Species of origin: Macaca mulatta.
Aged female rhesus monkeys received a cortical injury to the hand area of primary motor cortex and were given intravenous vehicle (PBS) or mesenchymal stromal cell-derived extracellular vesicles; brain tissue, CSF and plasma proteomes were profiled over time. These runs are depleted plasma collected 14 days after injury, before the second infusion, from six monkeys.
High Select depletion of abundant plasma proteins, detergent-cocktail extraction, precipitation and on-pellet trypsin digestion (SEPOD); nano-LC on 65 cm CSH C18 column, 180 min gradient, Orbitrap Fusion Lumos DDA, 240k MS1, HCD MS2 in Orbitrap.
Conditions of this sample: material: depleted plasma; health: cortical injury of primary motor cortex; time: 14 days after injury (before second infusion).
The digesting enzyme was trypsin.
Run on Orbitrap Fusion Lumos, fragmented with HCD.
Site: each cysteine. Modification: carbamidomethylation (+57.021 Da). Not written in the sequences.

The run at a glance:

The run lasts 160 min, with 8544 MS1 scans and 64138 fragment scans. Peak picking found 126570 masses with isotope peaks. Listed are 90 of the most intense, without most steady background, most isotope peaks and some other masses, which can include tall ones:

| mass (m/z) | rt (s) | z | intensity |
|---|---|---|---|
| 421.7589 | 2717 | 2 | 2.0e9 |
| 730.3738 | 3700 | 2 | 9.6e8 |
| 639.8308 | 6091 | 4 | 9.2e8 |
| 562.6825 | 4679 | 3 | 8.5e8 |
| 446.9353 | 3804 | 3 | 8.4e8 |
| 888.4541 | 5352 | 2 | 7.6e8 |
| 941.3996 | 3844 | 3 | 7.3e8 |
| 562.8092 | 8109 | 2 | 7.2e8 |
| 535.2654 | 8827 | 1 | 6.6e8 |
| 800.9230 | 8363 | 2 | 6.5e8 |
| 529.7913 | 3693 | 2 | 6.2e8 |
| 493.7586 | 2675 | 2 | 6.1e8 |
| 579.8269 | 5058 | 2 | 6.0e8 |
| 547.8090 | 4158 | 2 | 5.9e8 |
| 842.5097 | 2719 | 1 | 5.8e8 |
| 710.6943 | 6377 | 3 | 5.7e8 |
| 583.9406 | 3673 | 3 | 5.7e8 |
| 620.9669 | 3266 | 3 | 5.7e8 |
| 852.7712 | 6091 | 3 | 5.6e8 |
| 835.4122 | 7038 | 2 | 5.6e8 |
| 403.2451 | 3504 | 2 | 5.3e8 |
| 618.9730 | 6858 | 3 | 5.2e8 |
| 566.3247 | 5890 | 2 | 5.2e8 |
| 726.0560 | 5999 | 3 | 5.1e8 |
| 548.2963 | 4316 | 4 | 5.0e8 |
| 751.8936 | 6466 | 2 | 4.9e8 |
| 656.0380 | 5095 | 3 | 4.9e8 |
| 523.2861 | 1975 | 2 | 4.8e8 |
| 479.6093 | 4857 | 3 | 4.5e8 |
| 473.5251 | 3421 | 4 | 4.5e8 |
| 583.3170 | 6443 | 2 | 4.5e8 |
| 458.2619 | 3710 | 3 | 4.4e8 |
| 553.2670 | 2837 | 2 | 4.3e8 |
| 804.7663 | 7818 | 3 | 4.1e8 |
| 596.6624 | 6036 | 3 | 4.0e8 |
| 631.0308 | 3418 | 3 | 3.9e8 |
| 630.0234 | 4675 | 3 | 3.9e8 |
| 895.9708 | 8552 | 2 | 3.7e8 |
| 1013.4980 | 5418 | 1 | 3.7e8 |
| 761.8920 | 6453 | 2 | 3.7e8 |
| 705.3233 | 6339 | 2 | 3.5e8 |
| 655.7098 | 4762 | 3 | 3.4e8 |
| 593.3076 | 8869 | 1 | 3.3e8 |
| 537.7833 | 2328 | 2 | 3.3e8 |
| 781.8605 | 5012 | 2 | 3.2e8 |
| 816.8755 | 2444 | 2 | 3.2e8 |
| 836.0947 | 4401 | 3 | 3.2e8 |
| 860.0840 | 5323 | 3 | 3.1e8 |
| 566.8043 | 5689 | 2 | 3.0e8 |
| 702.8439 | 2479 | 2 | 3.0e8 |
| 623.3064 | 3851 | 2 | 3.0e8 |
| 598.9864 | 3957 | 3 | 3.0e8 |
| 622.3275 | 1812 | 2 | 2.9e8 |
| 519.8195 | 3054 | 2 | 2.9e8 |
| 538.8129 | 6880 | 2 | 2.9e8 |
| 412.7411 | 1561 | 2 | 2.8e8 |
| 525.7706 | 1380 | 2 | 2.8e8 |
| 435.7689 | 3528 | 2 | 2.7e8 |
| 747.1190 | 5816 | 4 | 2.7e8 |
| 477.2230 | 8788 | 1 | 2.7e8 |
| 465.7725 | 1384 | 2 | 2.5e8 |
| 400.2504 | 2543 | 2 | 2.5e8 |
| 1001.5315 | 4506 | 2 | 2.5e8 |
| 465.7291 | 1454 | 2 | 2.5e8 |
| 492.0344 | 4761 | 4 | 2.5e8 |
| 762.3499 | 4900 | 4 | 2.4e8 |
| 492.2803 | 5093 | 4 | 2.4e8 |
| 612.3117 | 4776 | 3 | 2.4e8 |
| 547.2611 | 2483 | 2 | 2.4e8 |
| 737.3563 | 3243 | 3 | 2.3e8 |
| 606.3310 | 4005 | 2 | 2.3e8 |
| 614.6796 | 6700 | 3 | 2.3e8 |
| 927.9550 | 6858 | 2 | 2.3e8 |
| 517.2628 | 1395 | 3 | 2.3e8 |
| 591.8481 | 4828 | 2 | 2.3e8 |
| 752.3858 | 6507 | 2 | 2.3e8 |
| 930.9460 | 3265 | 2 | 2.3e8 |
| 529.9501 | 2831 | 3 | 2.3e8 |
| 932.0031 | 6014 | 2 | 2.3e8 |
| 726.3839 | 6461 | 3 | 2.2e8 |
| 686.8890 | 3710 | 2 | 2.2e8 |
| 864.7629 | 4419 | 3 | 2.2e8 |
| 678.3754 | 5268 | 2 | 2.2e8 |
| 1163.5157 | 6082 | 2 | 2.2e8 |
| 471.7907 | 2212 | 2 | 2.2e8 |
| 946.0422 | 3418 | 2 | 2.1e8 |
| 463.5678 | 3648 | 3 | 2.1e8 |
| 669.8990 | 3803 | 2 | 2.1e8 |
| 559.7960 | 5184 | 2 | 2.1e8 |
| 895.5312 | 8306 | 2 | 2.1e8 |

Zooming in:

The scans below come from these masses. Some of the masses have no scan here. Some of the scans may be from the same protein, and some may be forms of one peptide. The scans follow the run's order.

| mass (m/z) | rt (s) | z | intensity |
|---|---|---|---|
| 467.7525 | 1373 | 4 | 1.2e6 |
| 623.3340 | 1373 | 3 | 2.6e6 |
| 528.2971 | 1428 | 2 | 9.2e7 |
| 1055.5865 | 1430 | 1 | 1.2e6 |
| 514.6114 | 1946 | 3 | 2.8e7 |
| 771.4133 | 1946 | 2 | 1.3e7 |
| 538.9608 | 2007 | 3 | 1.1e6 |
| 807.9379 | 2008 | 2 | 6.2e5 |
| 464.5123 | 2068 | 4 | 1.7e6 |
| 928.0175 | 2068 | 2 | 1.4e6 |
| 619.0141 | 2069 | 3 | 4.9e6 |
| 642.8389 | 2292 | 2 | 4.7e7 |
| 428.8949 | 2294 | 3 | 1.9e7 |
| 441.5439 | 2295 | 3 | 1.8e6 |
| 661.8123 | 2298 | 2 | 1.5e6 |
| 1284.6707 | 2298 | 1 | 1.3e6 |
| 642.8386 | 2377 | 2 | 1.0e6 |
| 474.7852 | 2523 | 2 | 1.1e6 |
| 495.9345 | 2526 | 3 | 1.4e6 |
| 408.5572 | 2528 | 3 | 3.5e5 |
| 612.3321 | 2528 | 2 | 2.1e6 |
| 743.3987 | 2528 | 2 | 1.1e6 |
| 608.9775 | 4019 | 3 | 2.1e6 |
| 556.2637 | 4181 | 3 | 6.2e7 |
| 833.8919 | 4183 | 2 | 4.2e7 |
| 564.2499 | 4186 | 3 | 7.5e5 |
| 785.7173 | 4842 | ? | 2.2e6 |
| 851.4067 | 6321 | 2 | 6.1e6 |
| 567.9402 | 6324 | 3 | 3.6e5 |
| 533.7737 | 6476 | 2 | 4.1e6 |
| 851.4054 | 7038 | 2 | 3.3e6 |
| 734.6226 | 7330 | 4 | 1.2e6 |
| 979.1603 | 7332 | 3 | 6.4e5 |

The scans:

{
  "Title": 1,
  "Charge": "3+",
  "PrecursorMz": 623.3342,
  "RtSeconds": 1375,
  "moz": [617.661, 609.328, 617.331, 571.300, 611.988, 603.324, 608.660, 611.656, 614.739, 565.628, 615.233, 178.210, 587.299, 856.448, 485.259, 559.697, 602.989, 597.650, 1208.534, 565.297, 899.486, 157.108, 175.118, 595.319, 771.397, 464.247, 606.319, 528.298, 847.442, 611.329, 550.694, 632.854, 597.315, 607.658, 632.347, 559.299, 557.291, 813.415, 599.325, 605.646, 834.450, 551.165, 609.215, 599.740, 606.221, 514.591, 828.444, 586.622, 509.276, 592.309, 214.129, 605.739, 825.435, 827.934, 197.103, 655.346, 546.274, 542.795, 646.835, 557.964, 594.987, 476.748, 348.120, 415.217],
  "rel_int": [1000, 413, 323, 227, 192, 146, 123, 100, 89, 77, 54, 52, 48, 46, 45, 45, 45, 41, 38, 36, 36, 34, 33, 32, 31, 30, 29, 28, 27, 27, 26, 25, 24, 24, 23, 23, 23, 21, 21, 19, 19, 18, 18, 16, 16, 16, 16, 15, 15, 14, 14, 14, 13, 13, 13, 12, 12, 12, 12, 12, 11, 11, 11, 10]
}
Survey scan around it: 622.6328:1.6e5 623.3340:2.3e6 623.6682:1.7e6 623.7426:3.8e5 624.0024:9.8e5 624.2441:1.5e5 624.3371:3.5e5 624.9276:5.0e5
Fragment matches: 157.108 is y1-H2O | 175.118 is y1 | 197.103 is b2-NH3 | 214.129 is b2 | 476.748 is b8-NH3^2+ | 485.259 is b8^2+ | 528.298 is y8^2+ | 559.299 is y4 | 617.331 is p-H2O^3+ | 617.661 is p-NH3^3+ | 646.835 is b11-NH3^2+ | 655.346 is b11^2+ | 813.415 is b7 | 827.934 is y13^2+ | 847.442 is b14^2+ | 899.486 is y7
Top hit: GRNQNSRRPSRPTWR
Posterior probability: 0.90
From: Vitronectin (EGK_08321, G7NGJ1)

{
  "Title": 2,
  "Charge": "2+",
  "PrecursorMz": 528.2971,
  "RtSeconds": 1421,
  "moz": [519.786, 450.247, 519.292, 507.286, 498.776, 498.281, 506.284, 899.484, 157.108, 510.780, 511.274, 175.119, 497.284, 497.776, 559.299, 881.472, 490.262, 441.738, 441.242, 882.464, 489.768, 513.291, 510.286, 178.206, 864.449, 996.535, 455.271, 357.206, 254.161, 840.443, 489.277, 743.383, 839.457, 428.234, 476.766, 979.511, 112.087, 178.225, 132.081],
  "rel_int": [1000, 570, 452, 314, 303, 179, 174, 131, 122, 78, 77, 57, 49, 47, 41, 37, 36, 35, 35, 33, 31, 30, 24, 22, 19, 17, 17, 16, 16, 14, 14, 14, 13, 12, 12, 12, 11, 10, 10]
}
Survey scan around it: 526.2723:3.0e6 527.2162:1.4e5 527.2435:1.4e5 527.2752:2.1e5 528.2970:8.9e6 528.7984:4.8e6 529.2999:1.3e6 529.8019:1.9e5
Against scan 1, the neutral mass is about 812.40 Da lighter. Shared peaks include scan 1's y1, y4 and y7. Shifted by that mass, divided by the ion's charge: scan 1's b14^2+ to 441.242 (b7^2+ here).
Fragment matches: 112.087 is imm R-NH3 | 157.108 is y1-H2O | 175.119 is y1 | 254.161 is b2 | 441.242 is b7^2+ | 441.738 is y7-NH3^2+ | 450.247 is y7^2+ | 519.292 is p-H2O^2+ | 519.786 is p-NH3^2+ | 559.299 is y4 | 864.449 is b7-NH3 | 881.472 is b7 | 882.464 is y7-NH3 | 899.484 is y7
Top hit: RPSRPTWR
Posterior probability: 0.98
From: Vitronectin (EGK_08321, G7NGJ1)

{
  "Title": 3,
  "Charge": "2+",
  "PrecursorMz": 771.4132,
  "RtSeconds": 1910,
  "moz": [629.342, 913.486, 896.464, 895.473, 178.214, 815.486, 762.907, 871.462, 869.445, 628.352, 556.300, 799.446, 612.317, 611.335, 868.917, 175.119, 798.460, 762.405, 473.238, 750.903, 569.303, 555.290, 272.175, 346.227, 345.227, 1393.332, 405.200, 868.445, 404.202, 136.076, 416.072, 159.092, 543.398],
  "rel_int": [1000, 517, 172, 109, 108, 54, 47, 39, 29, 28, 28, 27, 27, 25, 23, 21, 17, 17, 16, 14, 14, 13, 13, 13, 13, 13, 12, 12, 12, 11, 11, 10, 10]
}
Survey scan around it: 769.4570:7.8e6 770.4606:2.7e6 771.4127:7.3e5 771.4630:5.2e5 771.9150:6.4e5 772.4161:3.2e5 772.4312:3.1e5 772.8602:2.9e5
Fragment matches: 136.076 is imm Y | 175.119 is y1 | 272.175 is y2 | 611.335 is b5-NH3 | 612.317 is y5-NH3 | 628.352 is b5 | 629.342 is y5 | 762.405 is p-H2O^2+ | 762.907 is p-NH3^2+ | 798.460 is b7 | 895.473 is b8-H2O | 896.464 is b8-NH3 | 913.486 is b8
Top hit: TRRVDAVDPPYPR
Posterior probability: 0.90
From: Vitronectin (EGK_08321, G7NGJ1)

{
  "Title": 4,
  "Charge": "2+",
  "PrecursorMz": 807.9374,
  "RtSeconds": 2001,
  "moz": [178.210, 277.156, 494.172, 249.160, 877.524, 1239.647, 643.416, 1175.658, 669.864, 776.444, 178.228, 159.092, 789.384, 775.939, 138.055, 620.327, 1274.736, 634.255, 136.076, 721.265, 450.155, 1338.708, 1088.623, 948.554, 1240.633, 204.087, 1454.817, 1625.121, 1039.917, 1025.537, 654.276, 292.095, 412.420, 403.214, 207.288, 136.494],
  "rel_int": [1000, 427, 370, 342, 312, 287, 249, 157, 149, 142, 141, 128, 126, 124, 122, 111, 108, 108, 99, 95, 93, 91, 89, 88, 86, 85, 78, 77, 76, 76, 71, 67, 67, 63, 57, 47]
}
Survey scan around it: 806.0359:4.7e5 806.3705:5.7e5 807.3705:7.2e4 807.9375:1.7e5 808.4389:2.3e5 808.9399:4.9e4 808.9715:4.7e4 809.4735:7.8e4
Fragment matches: 136.076 is imm Y | 249.160 is a2 | 277.156 is b2 | 292.095 is internal SGM[Oxidation] | 620.327 is y12^2+ | 643.416 is y6 | 669.864 is y13^2+ | 775.939 is p-CH4SO^2+ | 776.444 is p-CH4SO^2+ isotope | 877.524 is y8 | 948.554 is y9 | 1088.623 is y11-CH4SO | 1175.658 is y12-CH4SO | 1239.647 is y12 | 1338.708 is y13
Top hit: IYVSGM[Oxidation]APHPSLAKK
Posterior probability: 0.90
From: Vitronectin (EGK_08321, G7NGJ1)

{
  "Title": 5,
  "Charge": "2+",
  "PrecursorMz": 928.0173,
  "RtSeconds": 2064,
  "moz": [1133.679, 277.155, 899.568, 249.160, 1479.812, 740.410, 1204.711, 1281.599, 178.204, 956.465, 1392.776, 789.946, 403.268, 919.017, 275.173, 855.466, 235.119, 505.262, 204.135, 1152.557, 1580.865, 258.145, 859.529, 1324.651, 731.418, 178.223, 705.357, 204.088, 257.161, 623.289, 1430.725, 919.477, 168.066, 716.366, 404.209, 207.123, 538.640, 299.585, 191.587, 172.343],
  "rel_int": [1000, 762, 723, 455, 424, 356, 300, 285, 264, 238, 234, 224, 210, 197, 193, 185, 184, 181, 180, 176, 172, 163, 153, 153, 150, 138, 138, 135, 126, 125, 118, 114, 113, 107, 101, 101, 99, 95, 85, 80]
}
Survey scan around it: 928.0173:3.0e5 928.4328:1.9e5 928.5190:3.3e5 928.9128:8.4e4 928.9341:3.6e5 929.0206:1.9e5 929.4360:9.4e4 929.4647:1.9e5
Against scan 4, this peptide measures about 240.16 Da heavier. Recurring here: that scan's b2. Moved by the same mass, divided by the ion's charge: that scan's y12 to 1479.812 (y14 here), y12^2+ to 740.410 (y14^2+ here), y13^2+ to 789.946 (y15^2+ here).
Fragment matches: 207.123 is internal PH-CO | 235.119 is internal PH | 249.160 is a2 | 257.161 is y2-H2O | 258.145 is y2-NH3 | 275.173 is y2 | 277.155 is b2 | 403.268 is y3 | 740.410 is y14^2+ | 789.946 is y15^2+ | 899.568 is y8 | 919.017 is p-H2O^2+ | 956.465 is b9 | 1133.679 is y10 | 1204.711 is y11 | 1392.776 is y13 | 1479.812 is y14 | 1580.865 is b15
Top hit: IYVSGMAPHPSLAKKQK
Posterior probability: 0.99
From: Vitronectin (EGK_08321, G7NGJ1)

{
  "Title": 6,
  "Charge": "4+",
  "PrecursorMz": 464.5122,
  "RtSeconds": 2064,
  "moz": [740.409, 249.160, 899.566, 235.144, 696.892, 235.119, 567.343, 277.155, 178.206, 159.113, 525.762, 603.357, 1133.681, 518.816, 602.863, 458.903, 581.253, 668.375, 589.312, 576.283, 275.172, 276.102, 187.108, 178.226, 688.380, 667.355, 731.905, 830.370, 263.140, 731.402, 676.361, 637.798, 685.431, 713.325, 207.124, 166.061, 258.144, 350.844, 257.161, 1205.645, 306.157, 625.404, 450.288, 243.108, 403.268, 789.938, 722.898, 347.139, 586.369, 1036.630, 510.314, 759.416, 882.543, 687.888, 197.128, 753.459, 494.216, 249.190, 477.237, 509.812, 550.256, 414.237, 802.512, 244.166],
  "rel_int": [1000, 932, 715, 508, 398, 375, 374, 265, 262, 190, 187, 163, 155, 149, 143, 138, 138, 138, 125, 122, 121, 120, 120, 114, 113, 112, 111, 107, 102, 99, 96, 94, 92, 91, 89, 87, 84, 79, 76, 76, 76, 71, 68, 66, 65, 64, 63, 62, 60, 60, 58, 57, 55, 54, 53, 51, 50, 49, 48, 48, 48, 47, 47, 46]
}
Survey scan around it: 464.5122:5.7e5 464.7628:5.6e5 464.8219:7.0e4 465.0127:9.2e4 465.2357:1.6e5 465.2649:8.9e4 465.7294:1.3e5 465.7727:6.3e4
The same neutral mass as scan 5, at another charge and at about the same time. The peaks in common include that scan's b2, y2, y3, y8, y10, y14^2+ and y15^2+.
Fragment matches: 159.113 is internal VS-CO | 187.108 is internal VS | 207.124 is internal PH-CO | 235.119 is internal PH | 235.144 is internal YV-CO | 249.160 is a2 | 257.161 is y2-H2O | 258.144 is y2-NH3 | 263.140 is internal YV | 275.172 is y2 | 276.102 is internal SGM | 277.155 is b2 | 306.157 is internal APH | 347.139 is internal SGMA | 403.268 is y3 | 450.288 is y8^2+ | 509.812 is y9-H2O^2+ | 510.314 is y9-H2O^2+ isotope | 518.816 is y9^2+ | 567.343 is y10^2+ | 602.863 is y11^2+ | 625.404 is internal PSLAKK | 668.375 is y12^2+ | 687.888 is y13-H2O^2+ | 688.380 is y13-NH3^2+ | 696.892 is y13^2+ | 731.402 is y14-H2O^2+ | 731.905 is y14-NH3^2+ | 740.409 is y14^2+ | 789.938 is y15^2+ | 802.512 is y7 | 882.543 is y8-NH3 | 899.566 is y8 | 1036.630 is y9 | 1133.681 is y10
Top hit: IYVSGMAPHPSLAKKQK
Posterior probability: 0.99
From: Vitronectin (EGK_08321, G7NGJ1)

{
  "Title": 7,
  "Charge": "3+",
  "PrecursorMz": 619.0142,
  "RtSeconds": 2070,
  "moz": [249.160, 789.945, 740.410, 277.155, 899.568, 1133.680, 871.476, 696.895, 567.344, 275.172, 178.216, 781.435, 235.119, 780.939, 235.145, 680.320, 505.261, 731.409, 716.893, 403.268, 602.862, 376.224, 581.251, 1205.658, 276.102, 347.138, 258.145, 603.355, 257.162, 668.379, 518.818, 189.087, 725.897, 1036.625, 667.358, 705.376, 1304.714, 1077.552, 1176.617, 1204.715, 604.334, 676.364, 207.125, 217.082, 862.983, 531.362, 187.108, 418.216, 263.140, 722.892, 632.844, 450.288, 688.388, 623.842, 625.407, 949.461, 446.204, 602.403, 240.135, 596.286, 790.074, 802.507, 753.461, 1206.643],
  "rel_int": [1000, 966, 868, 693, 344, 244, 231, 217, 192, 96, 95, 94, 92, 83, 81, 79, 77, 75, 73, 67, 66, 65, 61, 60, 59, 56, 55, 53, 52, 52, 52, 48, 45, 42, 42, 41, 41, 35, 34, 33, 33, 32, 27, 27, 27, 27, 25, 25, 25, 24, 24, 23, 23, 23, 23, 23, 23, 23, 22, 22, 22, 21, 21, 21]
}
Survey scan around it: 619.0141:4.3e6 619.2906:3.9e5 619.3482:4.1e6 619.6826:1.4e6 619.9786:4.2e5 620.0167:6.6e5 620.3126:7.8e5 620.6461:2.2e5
Same neutral mass as scan 5, at another charge and at about the same time. The peaks in common include that scan's b2, y2, y3, y8, y10, y11, y14^2+ and y15^2+.
Fragment matches: 187.108 is internal VS | 207.125 is internal PH-CO | 235.119 is internal PH | 235.145 is internal YV-CO | 249.160 is a2 | 257.162 is y2-H2O | 258.145 is y2-NH3 | 263.140 is internal YV | 275.172 is y2 | 276.102 is internal SGM | 277.155 is b2 | 347.138 is internal SGMA | 376.224 is b3 | 403.268 is y3 | 450.288 is y8^2+ | 518.818 is y9^2+ | 531.362 is y4 | 567.344 is y10^2+ | 602.403 is y5 | 602.862 is y11^2+ | 625.407 is internal PSLAKK | 668.379 is y12^2+ | 696.895 is y13^2+ | 731.409 is y14-H2O^2+ | 740.410 is y14^2+ | 780.939 is y15-H2O^2+ | 781.435 is y15-NH3^2+ | 789.945 is y15^2+ | 871.476 is y16^2+ | 899.568 is y8 | 1036.625 is y9 | 1133.680 is y10 | 1204.715 is y11
Top hit: IYVSGMAPHPSLAKKQK
Posterior probability: 0.99
From: Vitronectin (EGK_08321, G7NGJ1)

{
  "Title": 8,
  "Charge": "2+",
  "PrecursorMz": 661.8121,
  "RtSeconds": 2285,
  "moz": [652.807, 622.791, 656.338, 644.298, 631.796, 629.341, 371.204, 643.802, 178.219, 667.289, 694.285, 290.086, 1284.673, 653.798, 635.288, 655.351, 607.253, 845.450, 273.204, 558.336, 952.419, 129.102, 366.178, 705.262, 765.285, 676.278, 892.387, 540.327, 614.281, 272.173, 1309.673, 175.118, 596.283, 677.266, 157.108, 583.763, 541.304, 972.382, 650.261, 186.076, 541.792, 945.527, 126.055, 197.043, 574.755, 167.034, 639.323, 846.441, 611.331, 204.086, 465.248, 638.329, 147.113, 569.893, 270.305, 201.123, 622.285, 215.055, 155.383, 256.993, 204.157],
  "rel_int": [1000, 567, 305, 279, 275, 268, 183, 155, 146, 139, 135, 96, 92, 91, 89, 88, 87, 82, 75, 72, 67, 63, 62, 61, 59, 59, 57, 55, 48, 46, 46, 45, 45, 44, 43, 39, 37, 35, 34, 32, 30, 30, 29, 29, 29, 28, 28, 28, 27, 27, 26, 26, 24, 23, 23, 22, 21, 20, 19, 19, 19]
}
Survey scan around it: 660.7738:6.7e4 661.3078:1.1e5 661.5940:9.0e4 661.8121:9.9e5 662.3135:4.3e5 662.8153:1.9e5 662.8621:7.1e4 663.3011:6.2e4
Against scan 3, this peptide measures about 219.20 Da lighter. The peaks in common include scan 3's y1, y2 and y5. Shifted by that mass: that scan's b8 to 694.285 (b6 here).
Fragment matches: 157.108 is y1-H2O | 175.118 is y1 | 272.173 is y2 | 371.204 is b3 | 541.304 is b5 | 574.755 is b10^2+ | 583.763 is y10^2+ | 629.341 is y5 | 652.807 is p-H2O^2+ | 676.278 is b6-H2O | 677.266 is b6-NH3 | 694.285 is b6 | 765.285 is y6-NH3 | 952.419 is y8
Top hit: RVDAVDPPYPR with a calcium ion in place of two protons (+37.947 Da) (unlocalised)
Posterior probability: 0.90
From: Vitronectin (EGK_08321, G7NGJ1)

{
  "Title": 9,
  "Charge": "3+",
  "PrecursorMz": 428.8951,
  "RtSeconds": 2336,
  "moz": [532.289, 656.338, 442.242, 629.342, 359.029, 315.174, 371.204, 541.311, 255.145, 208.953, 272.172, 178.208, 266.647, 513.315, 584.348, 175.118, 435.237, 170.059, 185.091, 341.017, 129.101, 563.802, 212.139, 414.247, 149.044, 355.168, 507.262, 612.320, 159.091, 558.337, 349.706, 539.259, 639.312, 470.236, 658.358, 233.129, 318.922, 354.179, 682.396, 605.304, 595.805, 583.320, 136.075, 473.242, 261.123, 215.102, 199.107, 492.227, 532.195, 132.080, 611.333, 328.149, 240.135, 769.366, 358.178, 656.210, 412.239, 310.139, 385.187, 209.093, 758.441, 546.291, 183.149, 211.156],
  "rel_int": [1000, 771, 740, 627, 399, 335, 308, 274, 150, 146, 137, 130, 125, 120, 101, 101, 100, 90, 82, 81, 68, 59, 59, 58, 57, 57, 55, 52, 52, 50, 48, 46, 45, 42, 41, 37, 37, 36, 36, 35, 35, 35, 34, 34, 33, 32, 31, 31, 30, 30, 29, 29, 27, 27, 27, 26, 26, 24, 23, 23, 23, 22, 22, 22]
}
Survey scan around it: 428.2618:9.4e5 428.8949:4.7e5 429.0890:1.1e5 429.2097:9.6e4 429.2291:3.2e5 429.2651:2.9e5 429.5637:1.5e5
Compared with scan 8, this peptide measures about 37.95 Da lighter. Shared peaks include scan 8's b3, b5, y1, y2 and y5. Shifted by that mass: scan 8's b6 to 656.338.
Fragment matches: 136.075 is imm Y | 175.118 is y1 | 215.102 is internal VD | 233.129 is internal PY-CO | 255.145 is y2-NH3 | 261.123 is internal PY | 266.647 is y4^2+ | 272.172 is y2 | 310.139 is internal DPP | 315.174 is y5^2+ | 354.179 is b3-NH3 | 358.178 is internal PPY | 371.204 is b3 | 414.247 is a4 | 435.237 is y3 | 442.242 is b4 | 507.262 is b9^2+ | 513.315 is a5 | 532.289 is y4 | 541.311 is b5 | 612.320 is y5-NH3 | 629.342 is y5 | 639.312 is b6-NH3 | 656.338 is b6
Top hit: RVDAVDPPYPR
Posterior probability: 0.99
From: Vitronectin (EGK_08321, G7NGJ1)

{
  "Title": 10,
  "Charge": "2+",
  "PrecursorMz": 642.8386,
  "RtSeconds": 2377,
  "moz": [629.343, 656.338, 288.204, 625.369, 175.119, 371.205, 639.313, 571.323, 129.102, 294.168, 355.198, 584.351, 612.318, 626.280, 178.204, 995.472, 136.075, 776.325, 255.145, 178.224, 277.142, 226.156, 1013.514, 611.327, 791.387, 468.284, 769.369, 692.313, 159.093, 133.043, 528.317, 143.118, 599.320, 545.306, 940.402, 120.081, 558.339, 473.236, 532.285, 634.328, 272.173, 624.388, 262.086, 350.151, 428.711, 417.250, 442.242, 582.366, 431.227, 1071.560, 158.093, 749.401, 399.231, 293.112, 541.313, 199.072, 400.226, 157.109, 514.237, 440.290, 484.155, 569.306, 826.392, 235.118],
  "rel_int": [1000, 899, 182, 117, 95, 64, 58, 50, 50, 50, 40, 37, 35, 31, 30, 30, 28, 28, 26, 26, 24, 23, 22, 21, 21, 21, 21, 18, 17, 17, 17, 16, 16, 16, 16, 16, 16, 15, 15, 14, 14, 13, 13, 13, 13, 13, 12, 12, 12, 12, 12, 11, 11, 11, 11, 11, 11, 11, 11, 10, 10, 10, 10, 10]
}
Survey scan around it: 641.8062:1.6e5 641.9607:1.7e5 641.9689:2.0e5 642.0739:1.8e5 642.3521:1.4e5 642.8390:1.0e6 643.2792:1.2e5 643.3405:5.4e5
The same neutral mass as scan 9, at another charge. Recurring here: scan 9's b3, b4, b5, b6, y1, y2, y4 and y5.
Fragment matches: 136.075 is imm Y | 157.109 is y1-H2O | 158.093 is y1-NH3 | 175.119 is y1 | 255.145 is y2-NH3 | 272.173 is y2 | 371.205 is b3 | 442.242 is b4 | 532.285 is y4 | 541.313 is b5 | 612.318 is y5-NH3 | 629.343 is y5 | 634.328 is p-NH3^2+ | 639.313 is b6-NH3 | 656.338 is b6 | 1013.514 is b9
Top hit: RVDAVDPPYPR
Posterior probability: 0.99
From: Vitronectin (EGK_08321, G7NGJ1)

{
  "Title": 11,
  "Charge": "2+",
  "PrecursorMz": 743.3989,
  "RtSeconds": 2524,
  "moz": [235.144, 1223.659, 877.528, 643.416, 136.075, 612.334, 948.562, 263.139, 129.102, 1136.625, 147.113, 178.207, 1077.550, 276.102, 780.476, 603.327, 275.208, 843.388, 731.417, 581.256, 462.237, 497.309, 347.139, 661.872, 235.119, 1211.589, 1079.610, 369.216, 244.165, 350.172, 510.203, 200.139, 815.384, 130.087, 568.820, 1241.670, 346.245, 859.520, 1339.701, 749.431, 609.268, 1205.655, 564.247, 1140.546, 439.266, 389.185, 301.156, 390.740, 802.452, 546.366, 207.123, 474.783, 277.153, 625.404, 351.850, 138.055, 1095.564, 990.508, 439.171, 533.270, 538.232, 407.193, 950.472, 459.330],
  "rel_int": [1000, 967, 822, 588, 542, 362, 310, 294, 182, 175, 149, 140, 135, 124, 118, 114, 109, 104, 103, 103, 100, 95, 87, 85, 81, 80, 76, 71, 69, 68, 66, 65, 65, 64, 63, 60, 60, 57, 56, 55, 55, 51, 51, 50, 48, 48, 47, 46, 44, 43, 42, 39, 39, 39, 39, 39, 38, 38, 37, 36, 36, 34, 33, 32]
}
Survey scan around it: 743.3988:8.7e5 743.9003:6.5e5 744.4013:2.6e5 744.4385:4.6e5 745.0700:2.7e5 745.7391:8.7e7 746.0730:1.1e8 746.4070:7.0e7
Relative to scan 4, the neutral mass is about 129.08 Da lighter. The peaks in common include scan 4's y6, y8 and y9.
Fragment matches: 129.102 is y1-H2O | 130.087 is y1-NH3 | 136.075 is imm Y | 147.113 is y1 | 200.139 is internal AK | 207.123 is internal PH-CO | 235.119 is internal PH | 235.144 is a2 | 263.139 is b2 | 275.208 is y2 | 276.102 is internal SGM | 346.245 is y3 | 347.139 is internal SGMA | 350.172 is b3 | 369.216 is internal PSLA | 389.185 is b4-H2O | 390.740 is y7^2+ | 407.193 is b4 | 439.266 is y8^2+ | 459.330 is y4 | 474.783 is y9^2+ | 497.309 is internal PSLAK | 538.232 is b5 | 546.366 is y5 | 568.820 is y11^2+ | 603.327 is y12-H2O^2+ | 609.268 is b6 | 612.334 is y12^2+ | 625.404 is y6-H2O | 643.416 is y6 | 661.872 is y13^2+ | 780.476 is y7 | 815.384 is a8 | 843.388 is b8 | 859.520 is y8-H2O | 877.528 is y8 | 948.562 is y9 | 1079.610 is y10 | 1136.625 is y11 | 1140.546 is b11 | 1205.655 is y12-H2O | 1211.589 is b12 | 1223.659 is y12 | 1339.701 is b13
Top hit: YVSGMAPHPSLAKK
Posterior probability: 0.99
From: Vitronectin (EGK_08321, G7NGJ1)

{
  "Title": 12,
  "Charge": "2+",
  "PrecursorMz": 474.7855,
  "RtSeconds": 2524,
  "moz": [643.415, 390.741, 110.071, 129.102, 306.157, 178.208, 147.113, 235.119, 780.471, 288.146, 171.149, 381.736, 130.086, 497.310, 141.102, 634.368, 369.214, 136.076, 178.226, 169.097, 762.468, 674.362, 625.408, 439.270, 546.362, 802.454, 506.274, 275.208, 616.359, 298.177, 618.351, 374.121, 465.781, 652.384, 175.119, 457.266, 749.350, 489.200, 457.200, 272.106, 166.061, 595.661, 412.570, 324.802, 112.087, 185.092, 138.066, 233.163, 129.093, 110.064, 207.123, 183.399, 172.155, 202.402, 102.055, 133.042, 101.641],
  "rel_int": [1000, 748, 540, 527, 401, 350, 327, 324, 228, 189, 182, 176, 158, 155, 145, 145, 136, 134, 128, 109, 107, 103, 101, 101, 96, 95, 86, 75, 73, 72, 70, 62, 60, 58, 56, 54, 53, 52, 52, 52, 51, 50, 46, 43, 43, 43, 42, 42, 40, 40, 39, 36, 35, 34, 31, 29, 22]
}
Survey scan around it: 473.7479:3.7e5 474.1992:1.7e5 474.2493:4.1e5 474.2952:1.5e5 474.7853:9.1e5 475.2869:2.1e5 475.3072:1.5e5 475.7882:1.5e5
Relative to scan 11, the neutral mass is about 537.23 Da lighter. Shared peaks include that scan's y1, y2, y5, y6, y7, y7^2+ and y8^2+. Moved by the same mass: that scan's b8 to 306.157 (b3 here), b12 to 674.362 (b7 here).
Fragment matches: 110.071 is imm H | 129.102 is y1-H2O | 130.086 is y1-NH3 | 141.102 is a2 | 147.113 is y1 | 169.097 is b2 | 185.092 is internal PS | 207.123 is internal PH-CO | 235.119 is internal PH | 275.208 is y2 | 288.146 is b3-H2O | 298.177 is internal PSL | 306.157 is b3 | 369.214 is internal PSLA | 381.736 is y7-H2O^2+ | 390.741 is y7^2+ | 439.270 is y8^2+ | 465.781 is p-H2O^2+ | 497.310 is internal PSLAK | 546.362 is y5 | 625.408 is y6-H2O | 643.415 is y6 | 674.362 is b7 | 762.468 is y7-H2O | 780.471 is y7 | 802.454 is b8
Top hit: APHPSLAKK
Posterior probability: 0.99
From: Vitronectin (EGK_08321, G7NGJ1)

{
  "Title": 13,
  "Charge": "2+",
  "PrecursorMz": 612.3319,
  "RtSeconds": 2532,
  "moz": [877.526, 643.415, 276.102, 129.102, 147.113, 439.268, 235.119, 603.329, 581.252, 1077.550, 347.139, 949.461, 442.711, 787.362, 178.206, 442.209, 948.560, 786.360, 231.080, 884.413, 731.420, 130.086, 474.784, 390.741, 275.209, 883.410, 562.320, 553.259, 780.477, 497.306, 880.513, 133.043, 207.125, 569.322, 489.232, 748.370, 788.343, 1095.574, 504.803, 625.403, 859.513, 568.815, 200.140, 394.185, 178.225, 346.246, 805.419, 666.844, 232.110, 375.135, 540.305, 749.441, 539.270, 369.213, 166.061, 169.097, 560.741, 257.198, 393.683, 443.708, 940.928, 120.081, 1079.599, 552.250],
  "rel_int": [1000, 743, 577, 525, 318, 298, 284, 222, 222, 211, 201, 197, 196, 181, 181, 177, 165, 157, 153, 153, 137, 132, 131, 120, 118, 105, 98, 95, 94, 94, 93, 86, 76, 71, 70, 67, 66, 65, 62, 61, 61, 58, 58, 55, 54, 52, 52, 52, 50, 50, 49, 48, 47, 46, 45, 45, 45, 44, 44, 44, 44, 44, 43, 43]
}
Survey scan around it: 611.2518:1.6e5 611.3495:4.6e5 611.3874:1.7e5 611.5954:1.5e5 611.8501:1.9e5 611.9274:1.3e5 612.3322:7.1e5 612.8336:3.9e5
Relative to scan 11, the neutral mass is about 262.13 Da lighter. The two peak together, so the shorter may have broken off the longer in the ion source. Shared peaks include scan 11's y7, y7^2+, y8, y8^2+, y9, y9^2+, y10 and y11^2+. Shifted by that mass: scan 11's b5 to 276.102 (b3 here), b6 to 347.139 (b4 here), b8 to 581.252 (b6 here), b12 to 949.461 (b10 here), b13 to 1077.550 (b11 here).
Fragment matches: 129.102 is y1-H2O | 130.086 is y1-NH3 | 147.113 is y1 | 169.097 is internal AP | 200.140 is internal AK | 207.125 is internal PH-CO | 235.119 is internal PH | 257.198 is y2-H2O | 275.209 is y2 | 276.102 is b3 | 346.246 is y3 | 347.139 is b4 | 369.213 is internal PSLA | 390.741 is y7^2+ | 439.268 is y8^2+ | 474.784 is y9^2+ | 497.306 is internal PSLAK | 540.305 is y10^2+ | 553.259 is a6 | 568.815 is y11^2+ | 569.322 is y11^2+ isotope | 581.252 is b6 | 603.329 is p-H2O^2+ | 625.403 is y6-H2O | 643.415 is y6 | 780.477 is y7 | 859.513 is y8-H2O | 877.526 is y8 | 948.560 is y9 | 949.461 is b10 | 1077.550 is b11 | 1079.599 is y10
Top hit: SGMAPHPSLAKK
Posterior probability: 0.99
From: Vitronectin (EGK_08321, G7NGJ1)

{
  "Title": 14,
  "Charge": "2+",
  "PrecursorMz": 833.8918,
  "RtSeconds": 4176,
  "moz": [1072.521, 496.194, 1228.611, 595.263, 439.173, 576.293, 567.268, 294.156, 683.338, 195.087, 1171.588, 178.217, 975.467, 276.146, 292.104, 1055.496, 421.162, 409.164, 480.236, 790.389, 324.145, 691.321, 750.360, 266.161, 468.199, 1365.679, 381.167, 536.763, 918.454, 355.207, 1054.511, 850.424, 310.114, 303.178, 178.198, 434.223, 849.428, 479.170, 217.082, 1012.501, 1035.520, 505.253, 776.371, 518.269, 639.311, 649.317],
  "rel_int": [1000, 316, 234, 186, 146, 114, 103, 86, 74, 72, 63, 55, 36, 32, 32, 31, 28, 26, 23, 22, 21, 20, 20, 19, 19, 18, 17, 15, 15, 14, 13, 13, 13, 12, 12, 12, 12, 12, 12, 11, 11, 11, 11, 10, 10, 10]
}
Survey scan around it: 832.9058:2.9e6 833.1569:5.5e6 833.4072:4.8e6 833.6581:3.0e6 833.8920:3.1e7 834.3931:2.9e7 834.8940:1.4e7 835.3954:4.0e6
Fragment matches: 195.087 is internal HG | 294.156 is internal HGV | 303.178 is y3 | 324.145 is internal WH | 381.167 is internal WHG | 421.162 is b3-H2O | 434.223 is y4 | 439.173 is b3 | 468.199 is a4 | 480.236 is internal WHGV | 496.194 is b4 | 505.253 is y5 | 536.763 is y11^2+ | 567.268 is a5 | 576.293 is y6 | 595.263 is b5 | 683.338 is y14^2+ | 691.321 is y7 | 776.371 is y15^2+ | 790.389 is y8 | 918.454 is y9 | 975.467 is y10 | 1054.511 is y11-H2O | 1055.496 is y11-NH3 | 1072.521 is y11 | 1171.588 is y12 | 1228.611 is y13 | 1365.679 is y14
Top hit: DWHGVPGQVDAAMAGR
Posterior probability: 0.99
From: Vitronectin (EGK_08321, G7NGJ1)

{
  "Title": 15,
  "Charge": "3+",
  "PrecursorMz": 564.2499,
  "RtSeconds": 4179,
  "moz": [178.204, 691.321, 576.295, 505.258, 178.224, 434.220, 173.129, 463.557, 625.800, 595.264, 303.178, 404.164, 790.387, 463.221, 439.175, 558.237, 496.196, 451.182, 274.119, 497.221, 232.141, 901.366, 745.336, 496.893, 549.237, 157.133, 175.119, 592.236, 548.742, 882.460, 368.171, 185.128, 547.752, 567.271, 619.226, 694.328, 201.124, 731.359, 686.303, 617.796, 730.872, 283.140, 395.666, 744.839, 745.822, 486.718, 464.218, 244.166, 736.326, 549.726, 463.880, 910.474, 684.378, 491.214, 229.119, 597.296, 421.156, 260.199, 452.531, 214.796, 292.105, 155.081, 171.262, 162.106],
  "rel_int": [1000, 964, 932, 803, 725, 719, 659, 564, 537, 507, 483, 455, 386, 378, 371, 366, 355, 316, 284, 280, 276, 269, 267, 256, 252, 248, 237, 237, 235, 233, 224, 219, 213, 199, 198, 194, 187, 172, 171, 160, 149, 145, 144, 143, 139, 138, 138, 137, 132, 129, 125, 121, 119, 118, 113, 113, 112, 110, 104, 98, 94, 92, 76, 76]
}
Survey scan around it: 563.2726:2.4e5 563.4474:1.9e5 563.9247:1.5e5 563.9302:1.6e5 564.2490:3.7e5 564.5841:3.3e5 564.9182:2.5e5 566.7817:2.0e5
Fragment matches: no assignments
Top hit: no confident match

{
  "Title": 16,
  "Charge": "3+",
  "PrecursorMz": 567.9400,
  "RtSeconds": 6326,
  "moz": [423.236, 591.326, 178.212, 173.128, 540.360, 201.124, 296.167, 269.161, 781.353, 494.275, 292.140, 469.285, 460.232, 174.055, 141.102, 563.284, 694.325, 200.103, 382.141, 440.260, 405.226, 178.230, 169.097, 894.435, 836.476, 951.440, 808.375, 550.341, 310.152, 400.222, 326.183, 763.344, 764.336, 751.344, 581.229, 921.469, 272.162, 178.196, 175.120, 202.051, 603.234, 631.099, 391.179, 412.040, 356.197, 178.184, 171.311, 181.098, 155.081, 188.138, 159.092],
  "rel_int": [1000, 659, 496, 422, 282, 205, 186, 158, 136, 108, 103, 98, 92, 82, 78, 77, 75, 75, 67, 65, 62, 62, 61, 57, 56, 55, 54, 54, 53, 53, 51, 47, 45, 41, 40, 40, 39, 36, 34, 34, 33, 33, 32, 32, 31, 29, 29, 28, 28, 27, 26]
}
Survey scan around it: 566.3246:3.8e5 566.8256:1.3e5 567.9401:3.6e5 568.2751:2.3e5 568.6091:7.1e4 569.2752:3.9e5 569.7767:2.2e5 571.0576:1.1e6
Fragment matches: 141.102 is internal PA-CO | 155.081 is internal PG | 159.092 is imm W | 169.097 is internal PA | 173.128 is a2 | 200.103 is internal AQ | 201.124 is b2 | 269.161 is y2 | 272.162 is b3 | 292.140 is internal PGH | 296.167 is y6^2+ | 326.183 is y3 | 382.141 is internal YW[Dioxidation] | 400.222 is b4 | 405.226 is y4-H2O | 423.236 is y4 | 460.232 is internal PAPGH | 494.275 is y5 | 563.284 is b5 | 591.326 is y6 | 763.344 is b6-H2O | 764.336 is b6-NH3 | 781.353 is b6 | 808.375 is y8 | 894.435 is b7 | 921.469 is y9
Top hit: SIAQYW[Dioxidation]LGCPAPGHL
Posterior probability: 0.90
From: Vitronectin (EGK_08321, G7NGJ1)

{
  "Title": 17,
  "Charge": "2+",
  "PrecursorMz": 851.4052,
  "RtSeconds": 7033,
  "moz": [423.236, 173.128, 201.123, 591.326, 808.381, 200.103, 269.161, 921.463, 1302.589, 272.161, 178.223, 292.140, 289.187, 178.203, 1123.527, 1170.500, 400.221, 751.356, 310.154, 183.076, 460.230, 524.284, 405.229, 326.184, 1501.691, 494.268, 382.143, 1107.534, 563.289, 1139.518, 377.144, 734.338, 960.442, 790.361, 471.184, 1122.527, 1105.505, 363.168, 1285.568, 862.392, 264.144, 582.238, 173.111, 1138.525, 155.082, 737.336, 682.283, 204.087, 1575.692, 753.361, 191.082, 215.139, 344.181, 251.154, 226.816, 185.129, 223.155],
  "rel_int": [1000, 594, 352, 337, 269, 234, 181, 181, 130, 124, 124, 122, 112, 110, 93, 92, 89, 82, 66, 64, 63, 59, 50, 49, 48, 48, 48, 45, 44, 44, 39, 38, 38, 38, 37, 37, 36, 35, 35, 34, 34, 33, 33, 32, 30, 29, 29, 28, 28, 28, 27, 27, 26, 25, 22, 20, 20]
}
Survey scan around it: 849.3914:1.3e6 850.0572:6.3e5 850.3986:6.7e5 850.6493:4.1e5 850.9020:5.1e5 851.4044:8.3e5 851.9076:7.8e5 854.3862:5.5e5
Same neutral mass as scan 16, in a different charge state, but 12 min later. Shared peaks include that scan's b5, y2, y3, y4, y5, y6, y8 and y9.
Fragment matches: 155.082 is internal PG | 173.128 is a2 | 185.129 is internal IA | 200.103 is internal AQ | 201.123 is b2 | 269.161 is y2 | 272.161 is b3 | 292.140 is internal PGH | 326.184 is y3 | 363.168 is internal AQY | 382.143 is internal YW[Dioxidation] | 400.221 is b4 | 423.236 is y4 | 460.230 is internal PAPGH | 494.268 is y5 | 563.289 is b5 | 591.326 is y6 | 751.356 is y7 | 808.381 is y8 | 921.463 is y9 | 1139.518 is y10 | 1302.589 is y11 | 1501.691 is y13
Top hit: SIAQYW[Dioxidation]LGCPAPGHL
Posterior probability: 0.90
From: Vitronectin (EGK_08321, G7NGJ1)

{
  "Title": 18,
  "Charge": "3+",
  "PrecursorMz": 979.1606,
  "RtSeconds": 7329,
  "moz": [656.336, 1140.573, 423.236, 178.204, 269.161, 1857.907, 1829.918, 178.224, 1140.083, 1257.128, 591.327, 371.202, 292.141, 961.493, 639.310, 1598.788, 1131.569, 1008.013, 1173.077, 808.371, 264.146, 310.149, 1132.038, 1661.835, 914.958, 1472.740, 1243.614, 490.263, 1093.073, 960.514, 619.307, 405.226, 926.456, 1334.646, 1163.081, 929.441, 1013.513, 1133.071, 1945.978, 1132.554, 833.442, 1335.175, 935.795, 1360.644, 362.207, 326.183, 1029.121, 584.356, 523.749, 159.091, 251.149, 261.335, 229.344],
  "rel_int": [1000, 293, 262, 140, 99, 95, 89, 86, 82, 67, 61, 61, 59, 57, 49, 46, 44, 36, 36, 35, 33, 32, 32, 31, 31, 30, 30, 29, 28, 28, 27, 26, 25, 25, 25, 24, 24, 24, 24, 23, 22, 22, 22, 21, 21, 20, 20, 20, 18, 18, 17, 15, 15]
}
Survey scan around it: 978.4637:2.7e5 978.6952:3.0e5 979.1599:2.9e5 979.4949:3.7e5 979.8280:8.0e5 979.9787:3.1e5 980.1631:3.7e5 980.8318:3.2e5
Against scan 9, this peptide measures about 1650.80 Da heavier. Shared peaks include that scan's b3 and b6. Shifted by that mass, divided by the ion's charge: that scan's y5^2+ to 1140.573 (y20^2+ here).
Fragment matches: 159.091 is imm W | 251.149 is y2-H2O | 269.161 is y2 | 292.141 is internal PGH | 326.183 is y3 | 371.202 is b3 | 405.226 is y4-H2O | 423.236 is y4 | 591.327 is y6 | 639.310 is b6-NH3 | 656.336 is b6 | 808.371 is y8 | 833.442 is b15^2+ | 1008.013 is b17^2+ | 1013.513 is b9 | 1093.073 is b19^2+ | 1131.569 is y20-H2O^2+ | 1140.573 is y20^2+ | 1173.077 is b20^2+ | 1257.128 is b22^2+
Top hit: RVDAVDPPYPRSIAQYWLGCPAPGHL
Posterior probability: 0.90
From: Vitronectin (EGK_08321, G7NGJ1)

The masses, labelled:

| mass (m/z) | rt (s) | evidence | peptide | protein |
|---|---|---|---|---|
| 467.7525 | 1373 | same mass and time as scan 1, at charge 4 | GRNQNSRRPSRPTWR | Vitronectin (G7NGJ1) |
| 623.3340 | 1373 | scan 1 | GRNQNSRRPSRPTWR | Vitronectin (G7NGJ1) |
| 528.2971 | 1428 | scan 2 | RPSRPTWR | Vitronectin (G7NGJ1) |
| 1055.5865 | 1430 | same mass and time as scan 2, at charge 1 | RPSRPTWR | Vitronectin (G7NGJ1) |
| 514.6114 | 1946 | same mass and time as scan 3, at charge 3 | TRRVDAVDPPYPR | Vitronectin (G7NGJ1) |
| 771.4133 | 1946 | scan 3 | TRRVDAVDPPYPR | Vitronectin (G7NGJ1) |
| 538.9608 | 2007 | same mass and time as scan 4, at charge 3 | IYVSGM[Oxidation]APHPSLAKK | Vitronectin (G7NGJ1) |
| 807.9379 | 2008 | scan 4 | IYVSGM[Oxidation]APHPSLAKK | Vitronectin (G7NGJ1) |
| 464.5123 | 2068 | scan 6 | IYVSGMAPHPSLAKKQK | Vitronectin (G7NGJ1) |
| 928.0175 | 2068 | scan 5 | IYVSGMAPHPSLAKKQK | Vitronectin (G7NGJ1) |
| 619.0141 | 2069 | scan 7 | IYVSGMAPHPSLAKKQK | Vitronectin (G7NGJ1) |
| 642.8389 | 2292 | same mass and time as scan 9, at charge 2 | RVDAVDPPYPR | Vitronectin (G7NGJ1) |
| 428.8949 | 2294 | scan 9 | RVDAVDPPYPR | Vitronectin (G7NGJ1) |
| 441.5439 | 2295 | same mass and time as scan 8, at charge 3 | RVDAVDPPYPR with a calcium ion in place of two protons (+37.947 Da) (unlocalised) | Vitronectin (G7NGJ1) |
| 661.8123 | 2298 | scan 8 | RVDAVDPPYPR, carrying a calcium ion in place of two protons (+37.947 Da) at an undetermined site | Vitronectin (G7NGJ1) |
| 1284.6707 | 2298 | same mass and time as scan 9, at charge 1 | RVDAVDPPYPR | Vitronectin (G7NGJ1) |
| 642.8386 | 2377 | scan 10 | RVDAVDPPYPR | Vitronectin (G7NGJ1) |
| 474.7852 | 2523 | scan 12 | APHPSLAKK | Vitronectin (G7NGJ1) |
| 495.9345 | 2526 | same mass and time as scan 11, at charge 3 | YVSGMAPHPSLAKK | Vitronectin (G7NGJ1) |
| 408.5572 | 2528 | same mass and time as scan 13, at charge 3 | SGMAPHPSLAKK | Vitronectin (G7NGJ1) |
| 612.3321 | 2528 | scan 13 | SGMAPHPSLAKK | Vitronectin (G7NGJ1) |
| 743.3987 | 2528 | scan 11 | YVSGMAPHPSLAKK | Vitronectin (G7NGJ1) |
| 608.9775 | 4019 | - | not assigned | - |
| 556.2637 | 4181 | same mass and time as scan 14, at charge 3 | DWHGVPGQVDAAMAGR | Vitronectin (G7NGJ1) |
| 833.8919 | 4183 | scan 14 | DWHGVPGQVDAAMAGR | Vitronectin (G7NGJ1) |
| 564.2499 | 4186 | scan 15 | not assigned | - |
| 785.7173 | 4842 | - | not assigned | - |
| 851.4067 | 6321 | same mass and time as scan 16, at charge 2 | SIAQYW[Dioxidation]LGCPAPGHL | Vitronectin (G7NGJ1) |
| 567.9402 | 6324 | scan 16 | SIAQYW[Dioxidation]LGCPAPGHL | Vitronectin (G7NGJ1) |
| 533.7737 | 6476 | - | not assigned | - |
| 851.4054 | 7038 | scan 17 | SIAQYW[Dioxidation]LGCPAPGHL | Vitronectin (G7NGJ1) |
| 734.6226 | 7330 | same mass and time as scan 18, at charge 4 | RVDAVDPPYPRSIAQYWLGCPAPGHL | Vitronectin (G7NGJ1) |
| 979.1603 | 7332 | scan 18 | RVDAVDPPYPRSIAQYWLGCPAPGHL | Vitronectin (G7NGJ1) |

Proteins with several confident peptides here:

- Scans 1, 2, 3, 4, 5, 6, 7, 8, 9, 10, 11, 12, 13, 14, 16, 17 and 18: 12 peptides of Vitronectin (EGK_08321, G7NGJ1). These scans cover residues 348-380, 398-412 and 462-489 of its 489 residues.